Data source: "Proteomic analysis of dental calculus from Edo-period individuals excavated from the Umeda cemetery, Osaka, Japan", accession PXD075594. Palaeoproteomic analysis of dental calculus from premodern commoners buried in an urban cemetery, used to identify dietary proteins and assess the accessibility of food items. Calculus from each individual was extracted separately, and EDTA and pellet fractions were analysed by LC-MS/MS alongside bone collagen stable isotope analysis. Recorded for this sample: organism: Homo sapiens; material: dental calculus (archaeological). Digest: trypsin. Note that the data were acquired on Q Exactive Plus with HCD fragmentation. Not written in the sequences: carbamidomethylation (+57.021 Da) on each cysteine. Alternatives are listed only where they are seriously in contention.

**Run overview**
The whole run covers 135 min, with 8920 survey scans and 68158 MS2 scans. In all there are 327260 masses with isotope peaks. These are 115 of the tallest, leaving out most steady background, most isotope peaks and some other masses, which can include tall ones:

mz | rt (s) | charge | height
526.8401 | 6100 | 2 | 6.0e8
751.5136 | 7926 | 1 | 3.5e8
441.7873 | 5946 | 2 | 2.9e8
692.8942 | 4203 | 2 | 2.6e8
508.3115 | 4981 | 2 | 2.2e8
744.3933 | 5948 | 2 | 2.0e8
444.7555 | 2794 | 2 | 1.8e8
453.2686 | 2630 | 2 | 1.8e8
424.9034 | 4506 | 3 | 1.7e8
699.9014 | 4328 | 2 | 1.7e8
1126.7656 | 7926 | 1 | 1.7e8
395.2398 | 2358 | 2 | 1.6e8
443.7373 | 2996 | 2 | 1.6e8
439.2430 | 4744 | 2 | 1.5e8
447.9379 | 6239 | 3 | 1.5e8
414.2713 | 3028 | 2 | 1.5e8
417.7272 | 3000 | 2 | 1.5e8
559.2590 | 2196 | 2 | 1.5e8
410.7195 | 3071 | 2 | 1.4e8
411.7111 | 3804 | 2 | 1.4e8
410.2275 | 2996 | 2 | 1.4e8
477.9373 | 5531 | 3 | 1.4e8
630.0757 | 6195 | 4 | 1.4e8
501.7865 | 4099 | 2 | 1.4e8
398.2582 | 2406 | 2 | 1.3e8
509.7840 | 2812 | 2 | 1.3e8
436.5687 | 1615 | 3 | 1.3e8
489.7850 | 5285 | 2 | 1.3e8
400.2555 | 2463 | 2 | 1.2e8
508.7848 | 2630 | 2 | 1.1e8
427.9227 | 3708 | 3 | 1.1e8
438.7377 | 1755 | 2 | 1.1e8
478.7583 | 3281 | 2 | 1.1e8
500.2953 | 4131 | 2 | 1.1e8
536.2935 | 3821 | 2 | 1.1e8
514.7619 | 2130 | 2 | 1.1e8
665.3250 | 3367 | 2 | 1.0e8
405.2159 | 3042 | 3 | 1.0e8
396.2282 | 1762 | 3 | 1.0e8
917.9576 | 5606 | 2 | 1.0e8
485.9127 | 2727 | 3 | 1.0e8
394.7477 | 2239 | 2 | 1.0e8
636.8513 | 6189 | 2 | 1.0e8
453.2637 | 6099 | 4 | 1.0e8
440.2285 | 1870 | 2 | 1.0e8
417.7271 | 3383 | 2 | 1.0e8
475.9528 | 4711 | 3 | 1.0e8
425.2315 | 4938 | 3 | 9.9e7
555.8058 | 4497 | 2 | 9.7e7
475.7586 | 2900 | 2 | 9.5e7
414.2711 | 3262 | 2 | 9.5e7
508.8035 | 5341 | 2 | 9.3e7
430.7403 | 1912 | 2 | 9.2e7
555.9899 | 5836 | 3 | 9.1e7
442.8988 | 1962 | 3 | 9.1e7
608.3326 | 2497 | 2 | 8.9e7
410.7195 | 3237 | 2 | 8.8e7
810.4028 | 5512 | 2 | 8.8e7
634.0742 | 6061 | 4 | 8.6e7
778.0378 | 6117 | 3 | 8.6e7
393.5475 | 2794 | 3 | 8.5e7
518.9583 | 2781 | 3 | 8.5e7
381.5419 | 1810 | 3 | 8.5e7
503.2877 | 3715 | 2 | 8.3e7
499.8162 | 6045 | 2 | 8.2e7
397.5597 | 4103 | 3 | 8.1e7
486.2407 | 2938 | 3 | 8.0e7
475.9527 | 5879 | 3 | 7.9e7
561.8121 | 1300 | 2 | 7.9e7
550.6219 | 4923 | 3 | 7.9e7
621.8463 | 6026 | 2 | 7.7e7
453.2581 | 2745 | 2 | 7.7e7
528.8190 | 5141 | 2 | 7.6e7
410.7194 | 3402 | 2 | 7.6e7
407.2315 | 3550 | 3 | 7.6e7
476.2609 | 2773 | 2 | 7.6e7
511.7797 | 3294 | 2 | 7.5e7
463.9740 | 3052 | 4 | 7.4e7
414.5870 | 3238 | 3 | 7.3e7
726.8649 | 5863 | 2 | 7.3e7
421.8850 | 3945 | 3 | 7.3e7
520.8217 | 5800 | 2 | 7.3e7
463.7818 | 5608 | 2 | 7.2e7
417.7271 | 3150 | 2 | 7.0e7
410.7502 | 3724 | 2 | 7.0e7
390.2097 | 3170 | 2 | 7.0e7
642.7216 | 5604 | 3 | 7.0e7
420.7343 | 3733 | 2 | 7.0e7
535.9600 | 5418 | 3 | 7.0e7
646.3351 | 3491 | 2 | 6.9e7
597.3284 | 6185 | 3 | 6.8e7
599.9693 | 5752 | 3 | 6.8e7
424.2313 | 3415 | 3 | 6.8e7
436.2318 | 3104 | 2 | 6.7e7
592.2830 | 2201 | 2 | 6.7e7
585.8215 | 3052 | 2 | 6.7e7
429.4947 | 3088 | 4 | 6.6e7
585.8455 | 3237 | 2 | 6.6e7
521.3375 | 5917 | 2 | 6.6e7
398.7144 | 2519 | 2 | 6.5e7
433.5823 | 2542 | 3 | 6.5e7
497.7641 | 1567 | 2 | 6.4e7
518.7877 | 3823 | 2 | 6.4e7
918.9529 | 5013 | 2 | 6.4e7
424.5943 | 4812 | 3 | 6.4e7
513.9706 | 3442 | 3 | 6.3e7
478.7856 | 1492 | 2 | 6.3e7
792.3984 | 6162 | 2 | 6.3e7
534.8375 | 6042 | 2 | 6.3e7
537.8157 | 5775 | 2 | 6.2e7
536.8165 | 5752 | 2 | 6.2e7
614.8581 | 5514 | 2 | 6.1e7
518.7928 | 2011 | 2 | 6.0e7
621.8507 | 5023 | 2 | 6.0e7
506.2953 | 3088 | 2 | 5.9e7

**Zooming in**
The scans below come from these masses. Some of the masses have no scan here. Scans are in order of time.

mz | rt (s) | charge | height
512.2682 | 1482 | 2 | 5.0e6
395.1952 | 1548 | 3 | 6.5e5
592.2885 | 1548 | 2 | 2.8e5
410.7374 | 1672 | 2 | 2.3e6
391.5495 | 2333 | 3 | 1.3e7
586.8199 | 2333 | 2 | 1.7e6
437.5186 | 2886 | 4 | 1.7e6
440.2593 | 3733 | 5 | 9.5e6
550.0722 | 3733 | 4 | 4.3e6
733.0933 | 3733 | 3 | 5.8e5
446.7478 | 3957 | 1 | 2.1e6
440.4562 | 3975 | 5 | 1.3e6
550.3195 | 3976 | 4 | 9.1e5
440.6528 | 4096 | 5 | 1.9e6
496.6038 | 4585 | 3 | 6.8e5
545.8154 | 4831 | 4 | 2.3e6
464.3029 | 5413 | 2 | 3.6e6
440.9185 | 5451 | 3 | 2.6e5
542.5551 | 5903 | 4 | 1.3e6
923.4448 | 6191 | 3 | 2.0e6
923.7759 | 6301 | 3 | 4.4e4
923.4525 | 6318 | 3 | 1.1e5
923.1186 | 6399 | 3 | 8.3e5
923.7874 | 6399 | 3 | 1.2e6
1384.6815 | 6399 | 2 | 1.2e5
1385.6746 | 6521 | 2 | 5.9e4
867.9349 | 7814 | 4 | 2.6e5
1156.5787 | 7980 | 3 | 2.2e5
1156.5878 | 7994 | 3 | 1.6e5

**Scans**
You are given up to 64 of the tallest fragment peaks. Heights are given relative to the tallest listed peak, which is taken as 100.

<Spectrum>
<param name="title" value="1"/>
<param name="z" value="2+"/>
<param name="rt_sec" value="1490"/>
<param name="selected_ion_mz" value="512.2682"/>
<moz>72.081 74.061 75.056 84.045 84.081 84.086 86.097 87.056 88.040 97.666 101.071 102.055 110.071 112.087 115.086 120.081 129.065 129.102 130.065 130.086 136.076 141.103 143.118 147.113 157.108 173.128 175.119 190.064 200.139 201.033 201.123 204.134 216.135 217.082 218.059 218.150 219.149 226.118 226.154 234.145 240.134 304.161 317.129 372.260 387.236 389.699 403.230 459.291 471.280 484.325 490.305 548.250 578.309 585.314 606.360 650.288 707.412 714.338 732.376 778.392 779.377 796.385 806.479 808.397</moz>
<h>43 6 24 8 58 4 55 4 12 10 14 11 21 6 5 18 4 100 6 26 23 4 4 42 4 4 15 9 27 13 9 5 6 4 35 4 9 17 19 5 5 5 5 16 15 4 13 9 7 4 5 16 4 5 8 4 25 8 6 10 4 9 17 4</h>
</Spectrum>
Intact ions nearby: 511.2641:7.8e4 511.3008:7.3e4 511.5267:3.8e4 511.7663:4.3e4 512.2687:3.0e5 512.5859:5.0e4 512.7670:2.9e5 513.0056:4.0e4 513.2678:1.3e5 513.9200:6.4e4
Possible sequences:
1) GCVTFSPKK (0.95)
Labelled peaks:
72.081: imm. V
74.061: imm. T
84.081: imm. K-NH3
120.081: imm. F
129.102: y1-H2O
130.086: y1-NH3
147.113: y1
190.064: a2
218.059: b2
317.129: b3
372.260: y3
459.291: y4
606.360: y5
707.412: y6
806.479: y7

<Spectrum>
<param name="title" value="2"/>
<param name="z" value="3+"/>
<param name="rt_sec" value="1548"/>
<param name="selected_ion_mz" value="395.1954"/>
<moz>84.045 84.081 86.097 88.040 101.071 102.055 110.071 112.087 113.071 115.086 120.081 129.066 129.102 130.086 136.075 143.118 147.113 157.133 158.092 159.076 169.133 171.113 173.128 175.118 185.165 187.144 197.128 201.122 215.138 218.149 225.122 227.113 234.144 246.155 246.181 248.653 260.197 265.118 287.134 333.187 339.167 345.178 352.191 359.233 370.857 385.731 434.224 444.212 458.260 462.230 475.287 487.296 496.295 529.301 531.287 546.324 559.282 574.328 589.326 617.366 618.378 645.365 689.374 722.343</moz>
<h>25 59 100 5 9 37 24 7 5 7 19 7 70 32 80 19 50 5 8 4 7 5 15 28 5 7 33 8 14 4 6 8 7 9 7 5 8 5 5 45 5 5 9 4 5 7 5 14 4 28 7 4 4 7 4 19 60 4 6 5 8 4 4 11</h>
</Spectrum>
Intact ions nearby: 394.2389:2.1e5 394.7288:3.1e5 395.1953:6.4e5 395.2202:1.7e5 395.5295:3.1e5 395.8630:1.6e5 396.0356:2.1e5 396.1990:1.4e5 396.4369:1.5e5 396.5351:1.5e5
Possible sequences:
1) SRLSDYESAR (0.90)
Labelled peaks:
84.045: imm. E-H2O
86.097: imm. L/I
88.040: imm. D
102.055: imm. E
112.087: imm. R-NH3
136.075: imm. Y
158.092: y1-NH3
175.118: y1
227.113: b2-NH3
246.155: y2
333.187: y3
462.230: y4
531.287: a5
559.282: b5
722.343: b6

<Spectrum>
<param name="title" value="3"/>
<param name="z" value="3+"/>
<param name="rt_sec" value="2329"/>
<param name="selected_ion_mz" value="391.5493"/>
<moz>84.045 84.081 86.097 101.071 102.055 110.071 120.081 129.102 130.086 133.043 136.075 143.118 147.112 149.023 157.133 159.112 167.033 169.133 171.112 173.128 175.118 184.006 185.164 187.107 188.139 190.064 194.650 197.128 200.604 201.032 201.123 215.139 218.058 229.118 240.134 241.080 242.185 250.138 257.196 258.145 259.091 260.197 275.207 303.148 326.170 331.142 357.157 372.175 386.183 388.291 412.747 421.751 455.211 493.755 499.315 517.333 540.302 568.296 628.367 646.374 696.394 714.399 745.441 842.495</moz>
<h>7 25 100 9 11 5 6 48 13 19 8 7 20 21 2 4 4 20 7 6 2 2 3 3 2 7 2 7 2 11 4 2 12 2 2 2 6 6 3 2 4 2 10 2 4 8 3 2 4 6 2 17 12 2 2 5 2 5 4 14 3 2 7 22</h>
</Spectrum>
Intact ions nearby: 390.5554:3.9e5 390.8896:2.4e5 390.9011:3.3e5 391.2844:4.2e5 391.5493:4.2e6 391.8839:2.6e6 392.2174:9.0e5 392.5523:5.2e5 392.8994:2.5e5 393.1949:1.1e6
Possible sequences:
1) LGCPVEEIKK (0.99)
Labelled peaks:
84.045: imm. E-H2O
84.081: imm. K-NH3
86.097: imm. L/I
102.055: imm. E
129.102: y1-H2O
130.086: y1-NH3
133.043: imm. C(cam)
143.118: a2
147.112: y1
169.133: int(PV-CO)
171.112: b2
190.064: int(GC-CO)
194.650: y3++
197.128: int(PV)
201.123: int(VE-CO)
218.058: int(GC)
229.118: int(VE)
241.080: int(EE-H2O)
242.185: int(IK)
257.196: y2-H2O
259.091: int(EE)
275.207: y2
303.148: a3
326.170: int(PVE)
331.142: b3
357.157: int(CPV)
372.175: int(EEI)
388.291: y3
412.747: y7-H2O++
421.751: y7++
455.211: int(PVEE)
517.333: y4
568.296: int(PVEEI)
628.367: y5-H2O
646.374: y5
696.394: int(PVEEIK)
745.441: y6
842.495: y7

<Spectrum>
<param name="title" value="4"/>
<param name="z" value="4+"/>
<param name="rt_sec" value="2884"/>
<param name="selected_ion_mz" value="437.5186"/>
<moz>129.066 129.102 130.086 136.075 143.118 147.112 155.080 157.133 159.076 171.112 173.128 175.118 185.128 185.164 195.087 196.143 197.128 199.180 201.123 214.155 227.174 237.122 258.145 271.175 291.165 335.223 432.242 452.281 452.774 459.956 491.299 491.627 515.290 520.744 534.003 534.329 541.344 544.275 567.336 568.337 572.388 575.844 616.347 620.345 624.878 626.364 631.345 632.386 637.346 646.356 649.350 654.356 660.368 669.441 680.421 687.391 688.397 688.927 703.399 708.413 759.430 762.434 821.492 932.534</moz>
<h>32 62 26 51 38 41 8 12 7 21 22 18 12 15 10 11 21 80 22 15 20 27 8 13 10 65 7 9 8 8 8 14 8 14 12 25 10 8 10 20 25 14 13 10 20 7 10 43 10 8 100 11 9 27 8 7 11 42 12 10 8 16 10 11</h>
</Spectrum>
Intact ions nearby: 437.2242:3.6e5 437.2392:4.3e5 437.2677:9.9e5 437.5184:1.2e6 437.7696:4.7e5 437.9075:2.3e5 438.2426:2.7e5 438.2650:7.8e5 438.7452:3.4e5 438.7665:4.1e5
Possible sequences:
1) GAQIILSRTHPGLVRK isolated at M+1 (0.99)
Labelled peaks:
129.066: b2
129.102: y1-H2O
130.086: y1-NH3
147.112: y1
335.223: y6++
567.336: y10-NH3++
572.388: y5
575.844: y10++
616.347: b12++
632.386: y11++
669.441: y6
680.421: y12-NH3++
688.927: y12++
821.492: b8-H2O

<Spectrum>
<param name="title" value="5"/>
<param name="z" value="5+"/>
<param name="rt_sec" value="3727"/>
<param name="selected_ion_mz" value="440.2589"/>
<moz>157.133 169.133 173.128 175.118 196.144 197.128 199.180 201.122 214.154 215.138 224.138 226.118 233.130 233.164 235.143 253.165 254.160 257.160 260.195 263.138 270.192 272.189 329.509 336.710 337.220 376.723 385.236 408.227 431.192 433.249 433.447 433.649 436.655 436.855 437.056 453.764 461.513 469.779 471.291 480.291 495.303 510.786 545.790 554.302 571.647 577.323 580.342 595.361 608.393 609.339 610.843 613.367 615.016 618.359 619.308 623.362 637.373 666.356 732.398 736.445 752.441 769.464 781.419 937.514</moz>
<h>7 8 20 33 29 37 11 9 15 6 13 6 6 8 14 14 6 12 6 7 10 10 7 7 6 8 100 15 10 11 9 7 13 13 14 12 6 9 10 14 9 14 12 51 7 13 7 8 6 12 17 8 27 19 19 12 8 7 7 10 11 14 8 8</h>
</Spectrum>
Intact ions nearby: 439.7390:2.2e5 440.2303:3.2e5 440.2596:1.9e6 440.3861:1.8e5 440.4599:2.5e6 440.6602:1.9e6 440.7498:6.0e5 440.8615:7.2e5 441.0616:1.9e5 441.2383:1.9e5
Possible sequences:
1) QIILRPQQISNHPEVIRR (0.99)
Labelled peaks:
173.128: int(IS-CO)
175.118: y1
201.122: int(IS)
214.154: a2
224.138: b2-H2O
226.118: int(PQ)
254.160: int(RP)
257.160: y6+++
270.192: int(LR)
272.189: y4++
336.710: y5++
337.220: b3-H2O
376.723: y6-NH3++
385.236: y6++
436.655: p-H2O^5
436.855: p-NH3^5
437.056: p-NH3^5 isotope
453.764: y7++
480.291: b8-H2O++
495.303: int(LRPQ)
510.786: y8++
545.790: y9-NH3++
554.302: y9++
577.323: y14+++
610.843: y10++
615.016: y15+++
637.373: b11-H2O++
666.356: y11-NH3++
752.441: y6-NH3
769.464: y6

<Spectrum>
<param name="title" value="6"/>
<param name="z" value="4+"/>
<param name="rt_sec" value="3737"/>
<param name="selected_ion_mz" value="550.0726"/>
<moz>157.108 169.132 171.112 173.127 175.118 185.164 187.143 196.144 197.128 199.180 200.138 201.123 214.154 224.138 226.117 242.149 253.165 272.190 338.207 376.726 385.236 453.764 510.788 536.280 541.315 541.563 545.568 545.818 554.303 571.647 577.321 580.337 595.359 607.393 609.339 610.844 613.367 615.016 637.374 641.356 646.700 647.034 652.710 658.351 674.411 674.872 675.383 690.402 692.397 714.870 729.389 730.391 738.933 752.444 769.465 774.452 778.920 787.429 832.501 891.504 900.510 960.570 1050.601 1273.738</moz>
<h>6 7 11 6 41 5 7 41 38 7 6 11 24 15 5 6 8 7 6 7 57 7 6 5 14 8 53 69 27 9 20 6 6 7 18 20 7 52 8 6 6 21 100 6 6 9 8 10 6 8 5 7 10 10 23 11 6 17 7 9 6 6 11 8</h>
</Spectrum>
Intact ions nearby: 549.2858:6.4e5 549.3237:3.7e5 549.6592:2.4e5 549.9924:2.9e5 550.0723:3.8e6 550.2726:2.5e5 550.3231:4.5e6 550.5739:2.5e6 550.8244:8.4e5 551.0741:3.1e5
Same neutral mass as scan 5, at another charge and at about the same time. The peaks in common include that scan's y6, y6++, y7++, y8++, y9++, y10++, y14+++ and y15+++.
Possible sequences:
1) QIILRPQQISNHPEVIRR (0.99)
Labelled peaks:
157.108: y1-H2O
173.127: int(IS-CO)
175.118: y1
201.123: int(IS)
214.154: a2
224.138: b2-H2O
226.117: int(PQ)
242.149: b2
272.190: y4++
338.207: b3-NH3
376.726: y6-NH3++
385.236: y6++
453.764: y7++
510.788: y8++
545.568: p-H2O++++
545.818: p-NH3++++
554.303: y9++
577.321: y14+++
607.393: b5-NH3
610.844: y10++
615.016: y15+++
637.374: b11-H2O++
652.710: y16+++
674.872: y11++
690.402: y17+++
730.391: y12-NH3++
752.444: y6-NH3
769.465: y6
778.920: y13-NH3++
787.429: y13++
832.501: b7-NH3
1273.738: b11-H2O

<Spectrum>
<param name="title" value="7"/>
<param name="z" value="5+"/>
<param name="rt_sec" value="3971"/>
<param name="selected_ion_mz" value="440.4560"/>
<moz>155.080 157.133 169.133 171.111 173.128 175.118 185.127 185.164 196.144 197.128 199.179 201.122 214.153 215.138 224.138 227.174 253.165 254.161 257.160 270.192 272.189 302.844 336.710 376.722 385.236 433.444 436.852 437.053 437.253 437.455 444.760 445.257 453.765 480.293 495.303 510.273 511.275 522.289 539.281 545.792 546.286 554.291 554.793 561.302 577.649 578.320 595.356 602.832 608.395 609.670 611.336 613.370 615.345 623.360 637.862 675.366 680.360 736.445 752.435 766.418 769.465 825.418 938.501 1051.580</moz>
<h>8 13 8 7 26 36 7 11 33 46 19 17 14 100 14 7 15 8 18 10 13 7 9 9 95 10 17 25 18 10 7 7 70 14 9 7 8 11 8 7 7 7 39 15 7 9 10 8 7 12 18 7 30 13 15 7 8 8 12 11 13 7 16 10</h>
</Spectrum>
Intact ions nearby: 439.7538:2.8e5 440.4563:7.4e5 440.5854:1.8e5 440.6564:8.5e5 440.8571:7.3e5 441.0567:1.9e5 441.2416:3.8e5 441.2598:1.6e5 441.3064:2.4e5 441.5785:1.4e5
Compared with scan 6, the neutral mass is about 0.98 Da heavier. The peaks in common include scan 6's y1, y4++, y6, y6++ and y7++. Moved by the same mass, divided by the ion's charge: scan 6's y8++ to 511.275, y9++ to 554.793, y10++ to 611.336, y11++ to 675.366, y14+++ to 577.649.
Possible sequences:
1) QIILRPQQISN[Deamidated]HPEVIRR (0.98)
Labelled peaks:
173.128: int(IS-CO)
175.118: y1
199.179: int(II-CO)
201.122: int(IS)
214.153: a2
224.138: b2-H2O
227.174: int(II)
254.161: int(RP)
257.160: y6+++
270.192: int(LR)
272.189: y4++
302.844: y7+++
336.710: y5++
376.722: y6-NH3++
385.236: y6++
436.852: p-H2O^5
437.053: p-NH3^5
437.253: p-NH3^5 isotope
437.455: p-NH3^5 2nd isotope
444.760: y7-H2O++
445.257: y7-NH3++
453.765: y7++
480.293: b8-H2O++
495.303: int(LRPQ)
510.273: int(RPQQ)
511.275: y8++
545.792: y9-H2O++
546.286: y9-NH3++
554.291: int(PQQIS)
554.793: y9++
577.649: y14+++
595.356: int(PEVIR)
611.336: y10++
615.345: y15+++
637.862: b11-H2O++
675.366: y11++
752.435: y6-NH3
769.465: y6

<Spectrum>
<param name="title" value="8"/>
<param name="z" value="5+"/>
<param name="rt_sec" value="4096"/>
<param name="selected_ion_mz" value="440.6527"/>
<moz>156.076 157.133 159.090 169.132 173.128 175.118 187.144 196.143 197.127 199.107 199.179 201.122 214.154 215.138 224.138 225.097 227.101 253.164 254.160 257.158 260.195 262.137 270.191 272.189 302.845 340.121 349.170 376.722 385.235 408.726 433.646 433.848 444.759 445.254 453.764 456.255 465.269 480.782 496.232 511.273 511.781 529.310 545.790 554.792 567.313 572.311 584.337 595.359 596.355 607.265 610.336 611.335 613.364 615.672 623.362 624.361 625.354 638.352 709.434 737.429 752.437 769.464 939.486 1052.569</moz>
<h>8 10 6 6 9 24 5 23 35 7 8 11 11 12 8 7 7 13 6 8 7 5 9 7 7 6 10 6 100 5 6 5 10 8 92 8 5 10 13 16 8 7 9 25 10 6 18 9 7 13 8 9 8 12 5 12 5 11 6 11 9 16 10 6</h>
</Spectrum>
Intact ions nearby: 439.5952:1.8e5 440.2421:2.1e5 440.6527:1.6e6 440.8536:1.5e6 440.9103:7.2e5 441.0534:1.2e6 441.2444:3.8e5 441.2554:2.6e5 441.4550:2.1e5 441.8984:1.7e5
Possible sequences:
1) QIILRPQQ[Deamidated]ISN[Deamidated]HPEVIRR (0.35)
2) QIILRPQ[Deamidated]QISN[Deamidated]HPEVIRR (0.30)
3) Q[Deamidated]IILRPQQISN[Deamidated]HPEVIRR (0.15)
4) anything else (0.20)
The fragments leave the site open.
Labelled peaks for the first candidate:
173.128: int(IS-CO)
175.118: y1
199.107: int(PE-CO)
201.122: int(IS)
214.154: a2
224.138: b2-H2O
227.101: int(PE)
254.160: int(RP)
257.158: y6+++
270.191: int(LR)
272.189: y4++
302.845: y7+++
340.121: int(SN[Deamidated]H)
376.722: y6-NH3++
385.235: y6++
444.759: y7-H2O++
445.254: y7-NH3++
453.764: y7++
480.782: b8-H2O++
511.273: y8++
545.790: y9-H2O++
554.792: y9++
611.335: y10++
615.672: y15+++
638.352: b11-H2O++
752.437: y6-NH3
769.464: y6

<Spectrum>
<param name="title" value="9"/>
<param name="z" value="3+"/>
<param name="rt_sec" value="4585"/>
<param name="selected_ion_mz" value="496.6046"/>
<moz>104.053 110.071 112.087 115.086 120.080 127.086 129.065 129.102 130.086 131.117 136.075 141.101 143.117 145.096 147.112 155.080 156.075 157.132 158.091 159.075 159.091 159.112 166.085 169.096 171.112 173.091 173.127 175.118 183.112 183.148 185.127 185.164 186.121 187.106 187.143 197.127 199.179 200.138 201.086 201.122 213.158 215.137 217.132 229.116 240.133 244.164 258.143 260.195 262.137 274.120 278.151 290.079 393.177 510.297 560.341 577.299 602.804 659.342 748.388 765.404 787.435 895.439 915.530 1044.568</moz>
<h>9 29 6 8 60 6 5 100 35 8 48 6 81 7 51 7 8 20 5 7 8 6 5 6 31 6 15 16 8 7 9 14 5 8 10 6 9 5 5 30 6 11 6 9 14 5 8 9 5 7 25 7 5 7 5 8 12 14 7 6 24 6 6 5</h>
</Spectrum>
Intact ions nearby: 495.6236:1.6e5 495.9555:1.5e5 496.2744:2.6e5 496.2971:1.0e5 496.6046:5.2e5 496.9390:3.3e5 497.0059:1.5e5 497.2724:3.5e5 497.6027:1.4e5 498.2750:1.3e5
Possible sequences:
1) AVLCEKPIALDMK (0.99)
Labelled peaks:
104.053: imm. M
129.102: y1-H2O
130.086: y1-NH3
143.117: a2
147.112: y1
171.112: b2
278.151: y2
393.177: y3
577.299: y5
602.804: y10++
659.342: y11++
787.435: y7
915.530: y8
1044.568: y9

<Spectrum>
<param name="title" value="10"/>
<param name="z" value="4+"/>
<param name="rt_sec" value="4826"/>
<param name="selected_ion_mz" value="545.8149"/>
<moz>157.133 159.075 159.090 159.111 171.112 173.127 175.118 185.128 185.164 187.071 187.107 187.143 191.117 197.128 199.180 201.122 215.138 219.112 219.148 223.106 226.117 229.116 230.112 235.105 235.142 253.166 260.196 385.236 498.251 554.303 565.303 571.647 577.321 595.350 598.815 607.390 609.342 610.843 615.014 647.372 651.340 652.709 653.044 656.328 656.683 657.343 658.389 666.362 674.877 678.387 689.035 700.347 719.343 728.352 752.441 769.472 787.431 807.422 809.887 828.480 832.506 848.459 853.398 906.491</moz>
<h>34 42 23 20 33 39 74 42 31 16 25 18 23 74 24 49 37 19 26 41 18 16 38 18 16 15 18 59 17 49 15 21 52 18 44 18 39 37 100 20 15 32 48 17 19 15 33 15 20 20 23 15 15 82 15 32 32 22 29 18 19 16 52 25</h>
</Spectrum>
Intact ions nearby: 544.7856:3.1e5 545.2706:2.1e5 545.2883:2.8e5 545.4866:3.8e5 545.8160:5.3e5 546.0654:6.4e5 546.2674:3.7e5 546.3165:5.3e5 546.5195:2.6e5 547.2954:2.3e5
Against scan 5, this peptide measures about 17.03 Da lighter. The peaks in common include scan 5's y1, y6, y6++, y9++, y10++, y14+++ and y15+++.
Possible sequences:
1) [Gln->pyro-Glu]-QIILRPQQISNHPEVIRR (0.99)
Labelled peaks:
175.118: y1
197.128: a2
385.236: y6++
554.303: y9++
577.321: y14+++
595.350: int(PEVIR)
607.390: b5
610.843: y10++
615.014: y15+++
652.709: y16+++
653.044: y16+++ isotope
666.362: y11-NH3++
674.877: y11++
752.441: y6-NH3
769.472: y6
787.431: y13++
832.506: b7

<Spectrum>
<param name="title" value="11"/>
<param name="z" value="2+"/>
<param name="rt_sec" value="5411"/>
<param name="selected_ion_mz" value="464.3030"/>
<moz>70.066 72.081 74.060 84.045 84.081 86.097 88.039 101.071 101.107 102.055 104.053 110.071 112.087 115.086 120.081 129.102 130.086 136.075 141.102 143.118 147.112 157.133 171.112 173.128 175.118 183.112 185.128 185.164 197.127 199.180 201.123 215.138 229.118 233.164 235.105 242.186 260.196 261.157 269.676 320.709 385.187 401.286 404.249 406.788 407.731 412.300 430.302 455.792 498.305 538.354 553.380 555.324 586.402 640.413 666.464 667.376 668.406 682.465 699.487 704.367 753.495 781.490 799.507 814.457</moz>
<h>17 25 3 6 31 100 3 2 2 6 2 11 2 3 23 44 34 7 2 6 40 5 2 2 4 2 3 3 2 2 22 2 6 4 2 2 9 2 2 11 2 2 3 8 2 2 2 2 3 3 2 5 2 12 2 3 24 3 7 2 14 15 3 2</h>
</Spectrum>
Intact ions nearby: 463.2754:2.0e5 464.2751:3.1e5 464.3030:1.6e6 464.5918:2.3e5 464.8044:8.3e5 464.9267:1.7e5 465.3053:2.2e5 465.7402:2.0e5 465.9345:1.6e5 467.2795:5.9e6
Possible sequences: unknown

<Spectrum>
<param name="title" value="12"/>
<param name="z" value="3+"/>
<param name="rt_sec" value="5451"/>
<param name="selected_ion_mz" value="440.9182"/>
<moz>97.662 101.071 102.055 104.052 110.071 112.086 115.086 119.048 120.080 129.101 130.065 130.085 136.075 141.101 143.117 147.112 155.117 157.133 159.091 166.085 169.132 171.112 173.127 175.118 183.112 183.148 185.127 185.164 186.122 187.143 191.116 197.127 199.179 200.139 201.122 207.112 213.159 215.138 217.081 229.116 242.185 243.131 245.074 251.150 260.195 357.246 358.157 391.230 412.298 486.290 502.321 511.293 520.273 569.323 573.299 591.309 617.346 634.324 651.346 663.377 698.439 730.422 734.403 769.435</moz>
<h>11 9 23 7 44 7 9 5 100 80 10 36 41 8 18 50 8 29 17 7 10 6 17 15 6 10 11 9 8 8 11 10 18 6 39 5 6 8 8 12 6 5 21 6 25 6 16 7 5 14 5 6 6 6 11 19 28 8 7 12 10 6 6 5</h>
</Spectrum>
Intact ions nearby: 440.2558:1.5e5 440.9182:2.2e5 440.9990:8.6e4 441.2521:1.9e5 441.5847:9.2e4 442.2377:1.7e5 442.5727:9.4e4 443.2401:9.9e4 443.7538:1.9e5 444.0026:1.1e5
Possible sequences:
1) KYVEAIDELLK (0.99)
Labelled peaks:
102.055: imm. E
129.101: y1-H2O
130.085: y1-NH3
136.075: imm. Y
147.112: y1
187.143: y3++
242.185: y2-H2O
260.195: y2
358.157: int(IDE)
391.230: b3
502.321: y4
520.273: b4
573.299: b5-H2O
591.309: b5
617.346: y5

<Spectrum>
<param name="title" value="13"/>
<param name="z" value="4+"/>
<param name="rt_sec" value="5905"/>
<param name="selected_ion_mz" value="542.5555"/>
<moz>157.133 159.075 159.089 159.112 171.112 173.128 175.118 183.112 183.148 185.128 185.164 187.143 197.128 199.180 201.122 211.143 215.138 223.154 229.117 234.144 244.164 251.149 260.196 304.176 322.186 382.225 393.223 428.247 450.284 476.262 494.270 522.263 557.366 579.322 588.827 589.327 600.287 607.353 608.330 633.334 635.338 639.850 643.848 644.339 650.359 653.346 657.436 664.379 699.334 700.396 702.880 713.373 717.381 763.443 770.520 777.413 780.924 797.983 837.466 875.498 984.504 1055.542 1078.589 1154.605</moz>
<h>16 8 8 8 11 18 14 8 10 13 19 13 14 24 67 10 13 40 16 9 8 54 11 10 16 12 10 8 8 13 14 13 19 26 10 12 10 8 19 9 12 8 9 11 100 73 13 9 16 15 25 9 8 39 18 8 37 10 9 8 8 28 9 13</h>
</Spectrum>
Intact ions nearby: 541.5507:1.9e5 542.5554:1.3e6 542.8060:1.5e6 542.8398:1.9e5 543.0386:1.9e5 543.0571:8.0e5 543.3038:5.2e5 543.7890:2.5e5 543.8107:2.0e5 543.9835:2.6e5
Possible sequences:
1) HLAATLGVARDAEVIAERFK (0.99)
Labelled peaks:
157.133: int(LA-CO)
171.112: int(LG)
185.128: int(LA)
187.143: int(TL-CO)
197.128: int(TL-H2O)
201.122: int(EV-CO)
215.138: int(TL)
223.154: a2
229.117: int(EV)
251.149: b2
304.176: int(RF)
322.186: b3
382.225: b8++
393.223: b4
450.284: y3
476.262: b5-H2O
494.270: b5
579.322: y4
588.827: b12++
589.327: b12++ isotope
607.353: b6
633.334: y5-NH3
644.339: b13-H2O++
650.359: y5
653.346: b13++
664.379: b7
702.880: b14++
763.443: b8
780.924: y14++
837.466: y15++

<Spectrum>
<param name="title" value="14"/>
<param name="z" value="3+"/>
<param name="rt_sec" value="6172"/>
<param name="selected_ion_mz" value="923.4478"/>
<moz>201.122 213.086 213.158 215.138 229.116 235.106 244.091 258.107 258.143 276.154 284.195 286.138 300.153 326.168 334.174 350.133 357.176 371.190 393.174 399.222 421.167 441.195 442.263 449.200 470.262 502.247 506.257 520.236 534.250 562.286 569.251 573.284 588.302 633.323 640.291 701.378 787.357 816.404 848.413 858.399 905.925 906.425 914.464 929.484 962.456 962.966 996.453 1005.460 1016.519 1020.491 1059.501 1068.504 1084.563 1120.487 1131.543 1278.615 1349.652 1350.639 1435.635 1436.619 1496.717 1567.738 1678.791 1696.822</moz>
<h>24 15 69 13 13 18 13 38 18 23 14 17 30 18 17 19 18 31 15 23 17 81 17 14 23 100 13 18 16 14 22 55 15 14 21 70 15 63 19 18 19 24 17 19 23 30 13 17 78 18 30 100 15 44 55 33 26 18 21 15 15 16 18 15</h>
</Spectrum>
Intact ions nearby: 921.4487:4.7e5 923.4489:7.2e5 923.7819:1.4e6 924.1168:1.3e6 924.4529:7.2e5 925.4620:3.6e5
Possible sequences:
1) VLADAYPDLN[Deamidated]QAFAFDSIDKAPEEK (0.85)
2) VLADAYPDLNQ[Deamidated]AFAFDSIDKAPEEK (0.15)
The fragments leave the site open.
Labelled peaks for the first candidate:
201.122: int(SI)
213.086: int(PD)
213.158: b2
229.116: int(DL)
235.106: int(AY)
244.091: int(N[Deamidated]Q)
258.107: int(ADA)
258.143: y2-H2O
276.154: y2
284.195: b3
300.153: int(LAD)
326.168: int(PDL)
350.133: int(DAY)
357.176: int(LN[Deamidated]Q)
371.190: int(LADA)
399.222: b4
421.167: int(ADAY)
441.195: int(PDLN[Deamidated])
442.263: a5
470.262: b5
502.247: y4
569.251: int(PDLN[Deamidated]Q)
573.284: y5
633.323: b6
640.291: int(PDLN[Deamidated]QA)
701.378: y6
816.404: y7
848.413: y15++
905.925: y16++
906.425: y16++ isotope
929.484: y8
962.456: y17++
1016.519: y9
1059.501: y19-H2O++
1068.504: y19++
1131.543: y10
1278.615: y11
1349.652: y12
1496.717: y13
1567.738: y14
1678.791: y15-NH3

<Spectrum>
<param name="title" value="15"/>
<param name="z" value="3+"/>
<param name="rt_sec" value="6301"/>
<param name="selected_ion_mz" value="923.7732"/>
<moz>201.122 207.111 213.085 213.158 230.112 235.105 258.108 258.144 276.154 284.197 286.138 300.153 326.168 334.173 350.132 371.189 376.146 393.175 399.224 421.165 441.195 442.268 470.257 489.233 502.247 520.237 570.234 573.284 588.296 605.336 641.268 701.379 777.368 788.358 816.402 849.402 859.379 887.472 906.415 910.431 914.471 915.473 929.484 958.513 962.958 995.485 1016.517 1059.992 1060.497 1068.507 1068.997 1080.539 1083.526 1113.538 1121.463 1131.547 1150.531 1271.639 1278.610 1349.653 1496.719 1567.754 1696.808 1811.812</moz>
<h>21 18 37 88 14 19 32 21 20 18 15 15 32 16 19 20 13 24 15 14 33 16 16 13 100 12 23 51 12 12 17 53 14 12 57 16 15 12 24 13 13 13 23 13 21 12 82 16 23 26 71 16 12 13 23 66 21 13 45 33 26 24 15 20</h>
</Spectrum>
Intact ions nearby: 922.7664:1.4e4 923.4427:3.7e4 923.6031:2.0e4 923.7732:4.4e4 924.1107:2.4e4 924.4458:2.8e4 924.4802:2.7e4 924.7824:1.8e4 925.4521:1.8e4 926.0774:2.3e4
Compared with scan 14, this peptide measures about 0.98 Da heavier. Recurring here: scan 14's y7, y8, y9, y10, y11, y12, y13 and y14. Moved by the same mass, divided by the ion's charge: scan 14's y16++ to 906.415, y17++ to 962.958, y19++ to 1068.997.
Possible sequences:
1) VLADAYPDLN[Deamidated]Q[Deamidated]AFAFDSIDKAPEEK (0.99)
Labelled peaks:
201.122: int(SI)
207.111: int(AY-CO)
213.085: int(PD)
213.158: b2
235.105: int(AY)
258.108: int(ADA)
258.144: y2-H2O
276.154: y2
284.197: b3
300.153: int(LAD)
326.168: int(PDL)
350.132: int(DAY)
371.189: int(LADA)
376.146: int(YPD)
399.224: b4
441.195: int(PDLN[Deamidated])
470.257: b5
489.233: int(YPDL)
502.247: y4
570.234: int(PDLN[Deamidated]Q[Deamidated])
573.284: y5
701.379: y6
816.402: y7
906.415: y16++
929.484: y8
962.958: y17++
1016.517: y9
1059.992: y19-H2O++
1060.497: y19-H2O++ isotope
1068.997: y19++
1113.538: y10-H2O
1131.547: y10
1150.531: y20++
1278.610: y11
1349.653: y12
1496.719: y13
1567.754: y14
1696.808: y15
1811.812: y16

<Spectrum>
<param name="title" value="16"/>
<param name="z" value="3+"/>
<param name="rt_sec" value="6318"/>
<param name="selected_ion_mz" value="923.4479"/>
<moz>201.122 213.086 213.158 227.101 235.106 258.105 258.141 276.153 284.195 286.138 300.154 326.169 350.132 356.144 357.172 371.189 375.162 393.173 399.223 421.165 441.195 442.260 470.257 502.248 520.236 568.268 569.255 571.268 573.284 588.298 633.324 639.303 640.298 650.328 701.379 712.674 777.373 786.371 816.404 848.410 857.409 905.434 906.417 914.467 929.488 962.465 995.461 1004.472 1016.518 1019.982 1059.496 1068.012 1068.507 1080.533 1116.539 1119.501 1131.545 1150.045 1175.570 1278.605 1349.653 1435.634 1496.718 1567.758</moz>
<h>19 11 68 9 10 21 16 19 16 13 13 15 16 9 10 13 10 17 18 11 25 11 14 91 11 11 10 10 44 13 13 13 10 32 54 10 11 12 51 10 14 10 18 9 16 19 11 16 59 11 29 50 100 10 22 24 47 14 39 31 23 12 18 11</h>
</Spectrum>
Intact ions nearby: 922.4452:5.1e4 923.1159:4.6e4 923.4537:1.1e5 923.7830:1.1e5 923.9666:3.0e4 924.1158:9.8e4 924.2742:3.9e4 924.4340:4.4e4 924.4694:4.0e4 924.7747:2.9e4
The same precursor as scan 14, but 2 min later. Shared peaks include that scan's y10, y11, y12, y13, y14, y15++, y17++ and y19++.
Possible sequences:
1) VLADAYPDLN[Deamidated]QAFAFDSIDKAPEEK (0.80)
2) VLADAYPDLNQ[Deamidated]AFAFDSIDKAPEEK (0.05)
The fragments leave the site open.
Labelled peaks for the first candidate:
201.122: int(SI)
213.086: int(PD)
213.158: b2
227.101: int(PE)
235.106: int(AY)
258.105: int(ADA)
258.141: y2-H2O
276.153: y2
284.195: b3
300.154: int(LAD)
326.169: int(PDL)
350.132: int(DAY)
356.144: int(PEE)
357.172: int(LN[Deamidated]Q)
371.189: int(LADA)
399.223: b4
441.195: int(PDLN[Deamidated])
442.260: a5
470.257: b5
502.248: y4
569.255: int(PDLN[Deamidated]Q)
573.284: y5
633.324: b6
701.379: y6
816.404: y7
848.410: y15++
929.488: y8
962.465: y17++
1016.518: y9
1019.982: y18++
1059.496: y19-H2O++
1068.507: y19++
1131.545: y10
1150.045: y20++
1278.605: y11
1349.653: y12
1496.718: y13
1567.758: y14

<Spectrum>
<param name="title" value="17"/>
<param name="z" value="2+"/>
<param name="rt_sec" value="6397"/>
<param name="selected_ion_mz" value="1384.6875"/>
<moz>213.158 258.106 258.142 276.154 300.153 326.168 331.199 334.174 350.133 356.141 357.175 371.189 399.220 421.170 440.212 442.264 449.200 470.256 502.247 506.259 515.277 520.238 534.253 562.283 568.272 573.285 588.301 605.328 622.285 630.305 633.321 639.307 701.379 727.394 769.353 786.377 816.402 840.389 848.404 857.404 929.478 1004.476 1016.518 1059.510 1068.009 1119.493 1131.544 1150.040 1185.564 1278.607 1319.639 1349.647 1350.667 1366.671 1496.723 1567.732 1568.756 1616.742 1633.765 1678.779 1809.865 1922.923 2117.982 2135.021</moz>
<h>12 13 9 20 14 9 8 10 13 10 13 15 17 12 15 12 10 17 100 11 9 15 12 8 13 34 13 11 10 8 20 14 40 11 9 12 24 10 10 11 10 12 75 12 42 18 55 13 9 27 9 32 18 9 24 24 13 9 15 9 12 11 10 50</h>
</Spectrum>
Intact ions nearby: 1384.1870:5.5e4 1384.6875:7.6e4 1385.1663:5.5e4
Possible sequences:
1) VLADAYPDLNQAFAFDSIDKAPEEK isolated at M+1 (0.90)
Labelled peaks:
213.158: b2
258.106: int(ADA)
258.142: y2-H2O
276.154: y2
300.153: int(LAD)
326.168: int(PDL)
350.133: int(DAY)
356.141: int(PEE)
371.189: int(LADA)
399.220: b4
421.170: int(ADAY)
440.212: int(PDLN)
442.264: a5
470.256: b5
502.247: y4
568.272: int(PDLNQ)
573.285: y5
605.328: a6
633.321: b6
639.307: int(PDLNQA)
701.379: y6
816.402: y7
848.404: y15++
929.478: y8
1016.518: y9
1059.510: y19-NH3++
1068.009: y19++
1131.544: y10
1278.607: y11
1349.647: y12
1496.723: y13
1567.732: y14
1678.779: y15-NH3
1809.865: y16
1922.923: y17
2117.982: y19-NH3
2135.021: y19

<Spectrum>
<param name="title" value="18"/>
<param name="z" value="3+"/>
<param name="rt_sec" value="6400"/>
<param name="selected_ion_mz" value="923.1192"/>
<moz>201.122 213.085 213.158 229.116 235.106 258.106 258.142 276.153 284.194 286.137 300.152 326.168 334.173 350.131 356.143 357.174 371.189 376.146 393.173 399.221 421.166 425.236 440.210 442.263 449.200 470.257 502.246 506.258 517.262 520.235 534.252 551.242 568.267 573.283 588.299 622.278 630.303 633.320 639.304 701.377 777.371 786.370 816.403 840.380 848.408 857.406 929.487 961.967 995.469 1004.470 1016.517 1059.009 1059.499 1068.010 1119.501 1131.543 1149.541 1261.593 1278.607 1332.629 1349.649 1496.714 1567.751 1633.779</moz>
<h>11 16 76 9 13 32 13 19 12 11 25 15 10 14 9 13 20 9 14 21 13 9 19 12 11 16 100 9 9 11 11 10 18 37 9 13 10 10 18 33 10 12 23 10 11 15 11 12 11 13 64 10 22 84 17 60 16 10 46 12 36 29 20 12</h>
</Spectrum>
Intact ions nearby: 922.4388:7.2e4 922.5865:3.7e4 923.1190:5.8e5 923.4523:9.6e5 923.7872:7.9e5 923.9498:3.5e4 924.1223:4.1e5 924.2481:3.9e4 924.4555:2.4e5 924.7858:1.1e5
Relative to scan 14, this peptide measures about 0.99 Da lighter. Recurring here: scan 14's y8, y9, y10, y11, y12, y13, y14 and y15++. Shifted by that mass, divided by the ion's charge: scan 14's y17++ to 961.967, y19++ to 1068.010.
Possible sequences:
1) VLADAYPDLNQAFAFDSIDKAPEEK (0.99)
Labelled peaks:
201.122: int(SI)
213.085: int(PD)
213.158: b2
229.116: int(DL)
235.106: int(AY)
258.106: int(ADA)
258.142: y2-H2O
276.153: y2
284.194: b3
300.152: int(LAD)
326.168: int(PDL)
350.131: int(DAY)
356.143: int(PEE)
371.189: int(LADA)
376.146: int(YPD)
399.221: b4
421.166: int(ADAY)
440.210: int(PDLN)
442.263: a5
470.257: b5
502.246: y4
568.267: int(PDLNQ)
573.283: y5
633.320: b6
639.304: int(PDLNQA)
701.377: y6
816.403: y7
848.408: y15++
929.487: y8
961.967: y17++
1016.517: y9
1059.009: y19-H2O++
1059.499: y19-NH3++
1068.010: y19++
1131.543: y10
1149.541: y20++
1261.593: y11-NH3
1278.607: y11
1332.629: y12-NH3
1349.649: y12
1496.714: y13
1567.751: y14

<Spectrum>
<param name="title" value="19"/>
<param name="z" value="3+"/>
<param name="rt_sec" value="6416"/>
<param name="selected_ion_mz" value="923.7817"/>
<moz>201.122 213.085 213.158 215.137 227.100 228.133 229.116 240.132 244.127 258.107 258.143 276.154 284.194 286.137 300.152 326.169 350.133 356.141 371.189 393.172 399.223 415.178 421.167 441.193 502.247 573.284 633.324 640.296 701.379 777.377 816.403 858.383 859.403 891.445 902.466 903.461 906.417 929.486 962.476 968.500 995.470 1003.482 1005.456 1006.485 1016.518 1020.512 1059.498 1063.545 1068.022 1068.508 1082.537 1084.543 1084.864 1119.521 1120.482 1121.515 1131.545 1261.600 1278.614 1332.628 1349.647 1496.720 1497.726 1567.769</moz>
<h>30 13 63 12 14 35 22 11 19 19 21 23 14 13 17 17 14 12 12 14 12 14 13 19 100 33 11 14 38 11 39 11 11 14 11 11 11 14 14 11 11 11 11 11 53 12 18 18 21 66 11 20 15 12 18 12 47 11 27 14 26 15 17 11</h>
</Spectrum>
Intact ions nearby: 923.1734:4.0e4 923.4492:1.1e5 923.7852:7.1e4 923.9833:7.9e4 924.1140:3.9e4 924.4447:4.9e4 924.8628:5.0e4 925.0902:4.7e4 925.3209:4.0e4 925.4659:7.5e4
Possible sequences:
1) VLADAYPDLN[Deamidated]QAFAFDSIDKAPEEK isolated at M+1 (0.75)
2) VLADAYPDLNQ[Deamidated]AFAFDSIDKAPEEK isolated at M+1 (0.15)
Labelled peaks for the first candidate:
201.122: int(SI)
213.085: int(PD)
213.158: b2
227.100: int(PE)
229.116: int(DL)
244.127: int(DK)
258.107: int(ADA)
258.143: y2-H2O
276.154: y2
284.194: b3
300.152: int(LAD)
326.169: int(PDL)
350.133: int(DAY)
356.141: int(PEE)
371.189: int(LADA)
399.223: b4
421.167: int(ADAY)
441.193: int(PDLN[Deamidated])
502.247: y4
573.284: y5
633.324: b6
701.379: y6
816.403: y7
929.486: y8
1016.518: y9
1059.498: y19-H2O++
1068.508: y19++
1131.545: y10
1278.614: y11
1332.628: y12-NH3
1349.647: y12
1496.720: y13
1497.726: y13 isotope
1567.769: y14

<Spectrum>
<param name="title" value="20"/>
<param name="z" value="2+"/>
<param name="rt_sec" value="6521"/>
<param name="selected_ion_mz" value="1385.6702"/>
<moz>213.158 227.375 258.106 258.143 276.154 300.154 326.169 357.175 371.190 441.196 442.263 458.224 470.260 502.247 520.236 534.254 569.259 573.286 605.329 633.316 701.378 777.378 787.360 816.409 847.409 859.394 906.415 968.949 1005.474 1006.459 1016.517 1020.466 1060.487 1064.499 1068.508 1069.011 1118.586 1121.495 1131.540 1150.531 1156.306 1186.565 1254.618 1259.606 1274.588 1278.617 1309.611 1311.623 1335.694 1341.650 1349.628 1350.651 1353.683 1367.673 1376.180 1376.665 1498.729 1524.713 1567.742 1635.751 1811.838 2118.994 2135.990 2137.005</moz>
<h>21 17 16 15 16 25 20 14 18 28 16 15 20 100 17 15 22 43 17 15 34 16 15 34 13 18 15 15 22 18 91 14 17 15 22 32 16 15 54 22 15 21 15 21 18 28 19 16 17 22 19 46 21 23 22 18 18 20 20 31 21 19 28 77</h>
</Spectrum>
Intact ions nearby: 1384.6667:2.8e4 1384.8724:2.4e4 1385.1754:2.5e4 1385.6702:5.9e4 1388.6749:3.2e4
Possible sequences:
1) VLADAYPDLN[Deamidated]QAFAFDSIDKAPEEK isolated at M+2 (0.55)
2) VLADAYPDLNQ[Deamidated]AFAFDSIDKAPEEK isolated at M+2 (0.35)
Labelled peaks for the first candidate:
213.158: b2
258.106: int(ADA)
258.143: y2-H2O
276.154: y2
300.154: int(LAD)
326.169: int(PDL)
357.175: int(LN[Deamidated]Q)
371.190: int(LADA)
441.196: int(PDLN[Deamidated])
442.263: a5
470.260: b5
502.247: y4
573.286: y5
605.329: a6
633.316: b6
701.378: y6
816.409: y7
1016.517: y9
1068.508: y19++
1069.011: y19++ isotope
1131.540: y10
1254.618: b12-H2O
1278.617: y11
1311.623: b24++
1349.628: y12
1376.180: p-NH3++
1567.742: y14
2118.994: y19-NH3
2135.990: y19
2137.005: y19 isotope

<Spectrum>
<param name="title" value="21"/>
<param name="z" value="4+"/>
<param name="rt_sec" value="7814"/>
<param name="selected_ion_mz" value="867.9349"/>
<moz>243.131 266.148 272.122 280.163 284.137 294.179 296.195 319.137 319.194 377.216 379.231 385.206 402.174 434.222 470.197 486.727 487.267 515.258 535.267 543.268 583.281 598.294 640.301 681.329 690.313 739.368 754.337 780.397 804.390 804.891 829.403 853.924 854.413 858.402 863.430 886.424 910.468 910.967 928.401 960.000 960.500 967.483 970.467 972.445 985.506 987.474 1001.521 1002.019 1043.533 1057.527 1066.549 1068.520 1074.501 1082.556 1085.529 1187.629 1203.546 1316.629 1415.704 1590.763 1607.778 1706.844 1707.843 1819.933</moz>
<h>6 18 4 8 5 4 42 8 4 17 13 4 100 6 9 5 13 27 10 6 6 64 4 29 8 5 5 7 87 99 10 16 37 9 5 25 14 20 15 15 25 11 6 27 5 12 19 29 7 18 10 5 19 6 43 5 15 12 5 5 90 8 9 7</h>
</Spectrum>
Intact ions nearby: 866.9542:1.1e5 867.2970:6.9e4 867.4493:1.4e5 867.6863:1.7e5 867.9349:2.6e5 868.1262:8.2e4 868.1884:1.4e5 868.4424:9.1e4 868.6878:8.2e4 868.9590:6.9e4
Possible sequences:
1) AFAERDPANLPWGELGVDIVIESTGFFTDATK isolated at M+2 (0.90)
Labelled peaks:
272.122: int(GVD)
319.194: y3
385.206: int(LGVD)
434.222: y4
470.197: int(PWGE)
486.727: b9++
535.267: y5
543.268: b10++
583.281: b11-NH3++
640.301: int(PWGELG)
690.313: b6
829.403: y7
854.413: b16-NH3++
858.402: b8
863.430: y16-NH3++
886.424: y8
972.445: b9
987.474: y9
1057.527: a10
1074.501: y10
1085.529: b10
1203.546: y11
1316.629: y12
1415.704: y13

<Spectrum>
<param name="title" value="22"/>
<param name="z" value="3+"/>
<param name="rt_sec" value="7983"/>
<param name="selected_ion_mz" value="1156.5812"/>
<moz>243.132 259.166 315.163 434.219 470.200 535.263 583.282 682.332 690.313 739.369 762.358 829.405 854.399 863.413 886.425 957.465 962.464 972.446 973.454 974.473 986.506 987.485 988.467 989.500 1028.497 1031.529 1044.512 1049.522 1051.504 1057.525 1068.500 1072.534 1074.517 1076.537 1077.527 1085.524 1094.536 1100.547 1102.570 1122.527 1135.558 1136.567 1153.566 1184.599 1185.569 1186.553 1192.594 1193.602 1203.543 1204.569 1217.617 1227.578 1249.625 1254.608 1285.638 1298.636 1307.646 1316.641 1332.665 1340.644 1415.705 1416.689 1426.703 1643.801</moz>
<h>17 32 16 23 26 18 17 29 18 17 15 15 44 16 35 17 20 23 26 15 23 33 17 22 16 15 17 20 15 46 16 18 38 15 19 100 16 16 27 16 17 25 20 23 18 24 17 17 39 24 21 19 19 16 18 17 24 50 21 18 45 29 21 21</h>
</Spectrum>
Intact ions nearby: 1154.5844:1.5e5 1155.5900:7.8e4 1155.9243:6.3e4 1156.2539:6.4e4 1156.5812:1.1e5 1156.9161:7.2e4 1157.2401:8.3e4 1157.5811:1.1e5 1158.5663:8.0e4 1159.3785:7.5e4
Possible sequences:
1) AFAERDPANLPWGELGVDIVIESTGFFTDATK isolated at M+1 (0.90)
Labelled peaks:
434.219: y4
470.200: int(PWGE)
535.263: y5
583.282: b11-NH3++
682.332: y6
690.313: b6
829.405: y7
854.399: b16-NH3++
863.413: y16-NH3++
886.425: y8
972.446: b9
973.454: b9 isotope
987.485: y9
1068.500: b10-NH3
1074.517: y10
1085.524: b10
1203.543: y11
1298.636: y12-H2O
1316.641: y12
1340.644: y25++
1415.705: y13
1643.801: y15

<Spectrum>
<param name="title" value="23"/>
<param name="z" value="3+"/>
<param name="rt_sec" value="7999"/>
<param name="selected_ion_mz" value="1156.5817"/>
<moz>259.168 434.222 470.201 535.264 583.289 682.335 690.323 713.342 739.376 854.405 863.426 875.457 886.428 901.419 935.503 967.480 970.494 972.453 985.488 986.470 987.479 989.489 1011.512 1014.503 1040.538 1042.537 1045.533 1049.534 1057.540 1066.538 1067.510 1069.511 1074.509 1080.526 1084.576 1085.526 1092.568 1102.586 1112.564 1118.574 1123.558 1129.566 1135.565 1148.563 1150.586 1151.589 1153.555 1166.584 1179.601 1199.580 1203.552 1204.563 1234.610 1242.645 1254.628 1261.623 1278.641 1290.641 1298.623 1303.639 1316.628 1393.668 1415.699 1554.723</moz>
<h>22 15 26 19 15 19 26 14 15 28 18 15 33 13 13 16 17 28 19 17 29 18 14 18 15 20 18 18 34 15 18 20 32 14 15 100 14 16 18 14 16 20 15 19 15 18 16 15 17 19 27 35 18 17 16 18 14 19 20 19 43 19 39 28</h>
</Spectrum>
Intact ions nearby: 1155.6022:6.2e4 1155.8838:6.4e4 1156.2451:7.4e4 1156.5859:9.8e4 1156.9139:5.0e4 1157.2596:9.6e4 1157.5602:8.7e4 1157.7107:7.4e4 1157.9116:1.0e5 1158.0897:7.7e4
Possible sequences:
1) AFAERDPANLPWGELGVDIVIESTGFFTDATK isolated at M+1 (0.90)
Labelled peaks:
434.222: y4
470.201: int(PWGE)
535.264: y5
583.289: b11-NH3++
682.335: y6
690.323: b6
713.342: b13++
854.405: b16-NH3++
863.426: y16-NH3++
886.428: y8
972.453: b9
987.479: y9
1057.540: a10
1067.510: b10-H2O
1074.509: y10
1085.526: b10
1123.558: b21-H2O++
1150.586: p-NH3+++
1203.552: y11
1204.563: y11 isotope
1298.623: y12-H2O
1316.628: y12
1415.699: y13
1554.723: b14

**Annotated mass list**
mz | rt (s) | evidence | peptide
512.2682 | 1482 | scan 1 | GCVTFSPKK
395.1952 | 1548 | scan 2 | SRLSDYESAR
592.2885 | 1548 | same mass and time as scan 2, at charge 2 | SRLSDYESAR
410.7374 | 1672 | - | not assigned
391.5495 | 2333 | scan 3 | LGCPVEEIKK
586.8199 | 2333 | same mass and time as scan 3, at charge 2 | LGCPVEEIKK
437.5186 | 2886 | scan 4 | GAQIILSRTHPGLVRK isolated at M+1
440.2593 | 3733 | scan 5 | QIILRPQQISNHPEVIRR
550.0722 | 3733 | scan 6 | QIILRPQQISNHPEVIRR
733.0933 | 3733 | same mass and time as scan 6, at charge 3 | QIILRPQQISNHPEVIRR
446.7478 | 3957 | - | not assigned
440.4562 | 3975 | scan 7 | QIILRPQQISN[Deamidated]HPEVIRR
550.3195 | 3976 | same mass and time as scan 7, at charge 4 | QIILRPQQISN[Deamidated]HPEVIRR
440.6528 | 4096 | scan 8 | QIILRPQQ[Deamidated]ISN[Deamidated]HPEVIRR (only a guess)
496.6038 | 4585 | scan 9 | AVLCEKPIALDMK
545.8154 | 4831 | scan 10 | [Gln->pyro-Glu]-QIILRPQQISNHPEVIRR
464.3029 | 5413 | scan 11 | not assigned
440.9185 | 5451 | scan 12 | KYVEAIDELLK
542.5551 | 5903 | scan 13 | HLAATLGVARDAEVIAERFK
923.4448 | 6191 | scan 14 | VLADAYPDLN[Deamidated]QAFAFDSIDKAPEEK (site uncertain)
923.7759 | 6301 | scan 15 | VLADAYPDLN[Deamidated]Q[Deamidated]AFAFDSIDKAPEEK
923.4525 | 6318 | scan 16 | VLADAYPDLN[Deamidated]QAFAFDSIDKAPEEK (site uncertain)
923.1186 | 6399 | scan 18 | VLADAYPDLNQAFAFDSIDKAPEEK
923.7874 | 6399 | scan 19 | VLADAYPDLN[Deamidated]QAFAFDSIDKAPEEK isolated at M+1 (uncertain)
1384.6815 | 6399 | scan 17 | VLADAYPDLNQAFAFDSIDKAPEEK isolated at M+1
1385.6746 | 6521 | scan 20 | VLADAYPDLN[Deamidated]QAFAFDSIDKAPEEK isolated at M+2 (uncertain)
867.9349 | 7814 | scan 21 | AFAERDPANLPWGELGVDIVIESTGFFTDATK isolated at M+2
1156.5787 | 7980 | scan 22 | AFAERDPANLPWGELGVDIVIESTGFFTDATK isolated at M+1
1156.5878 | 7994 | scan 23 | AFAERDPANLPWGELGVDIVIESTGFFTDATK isolated at M+1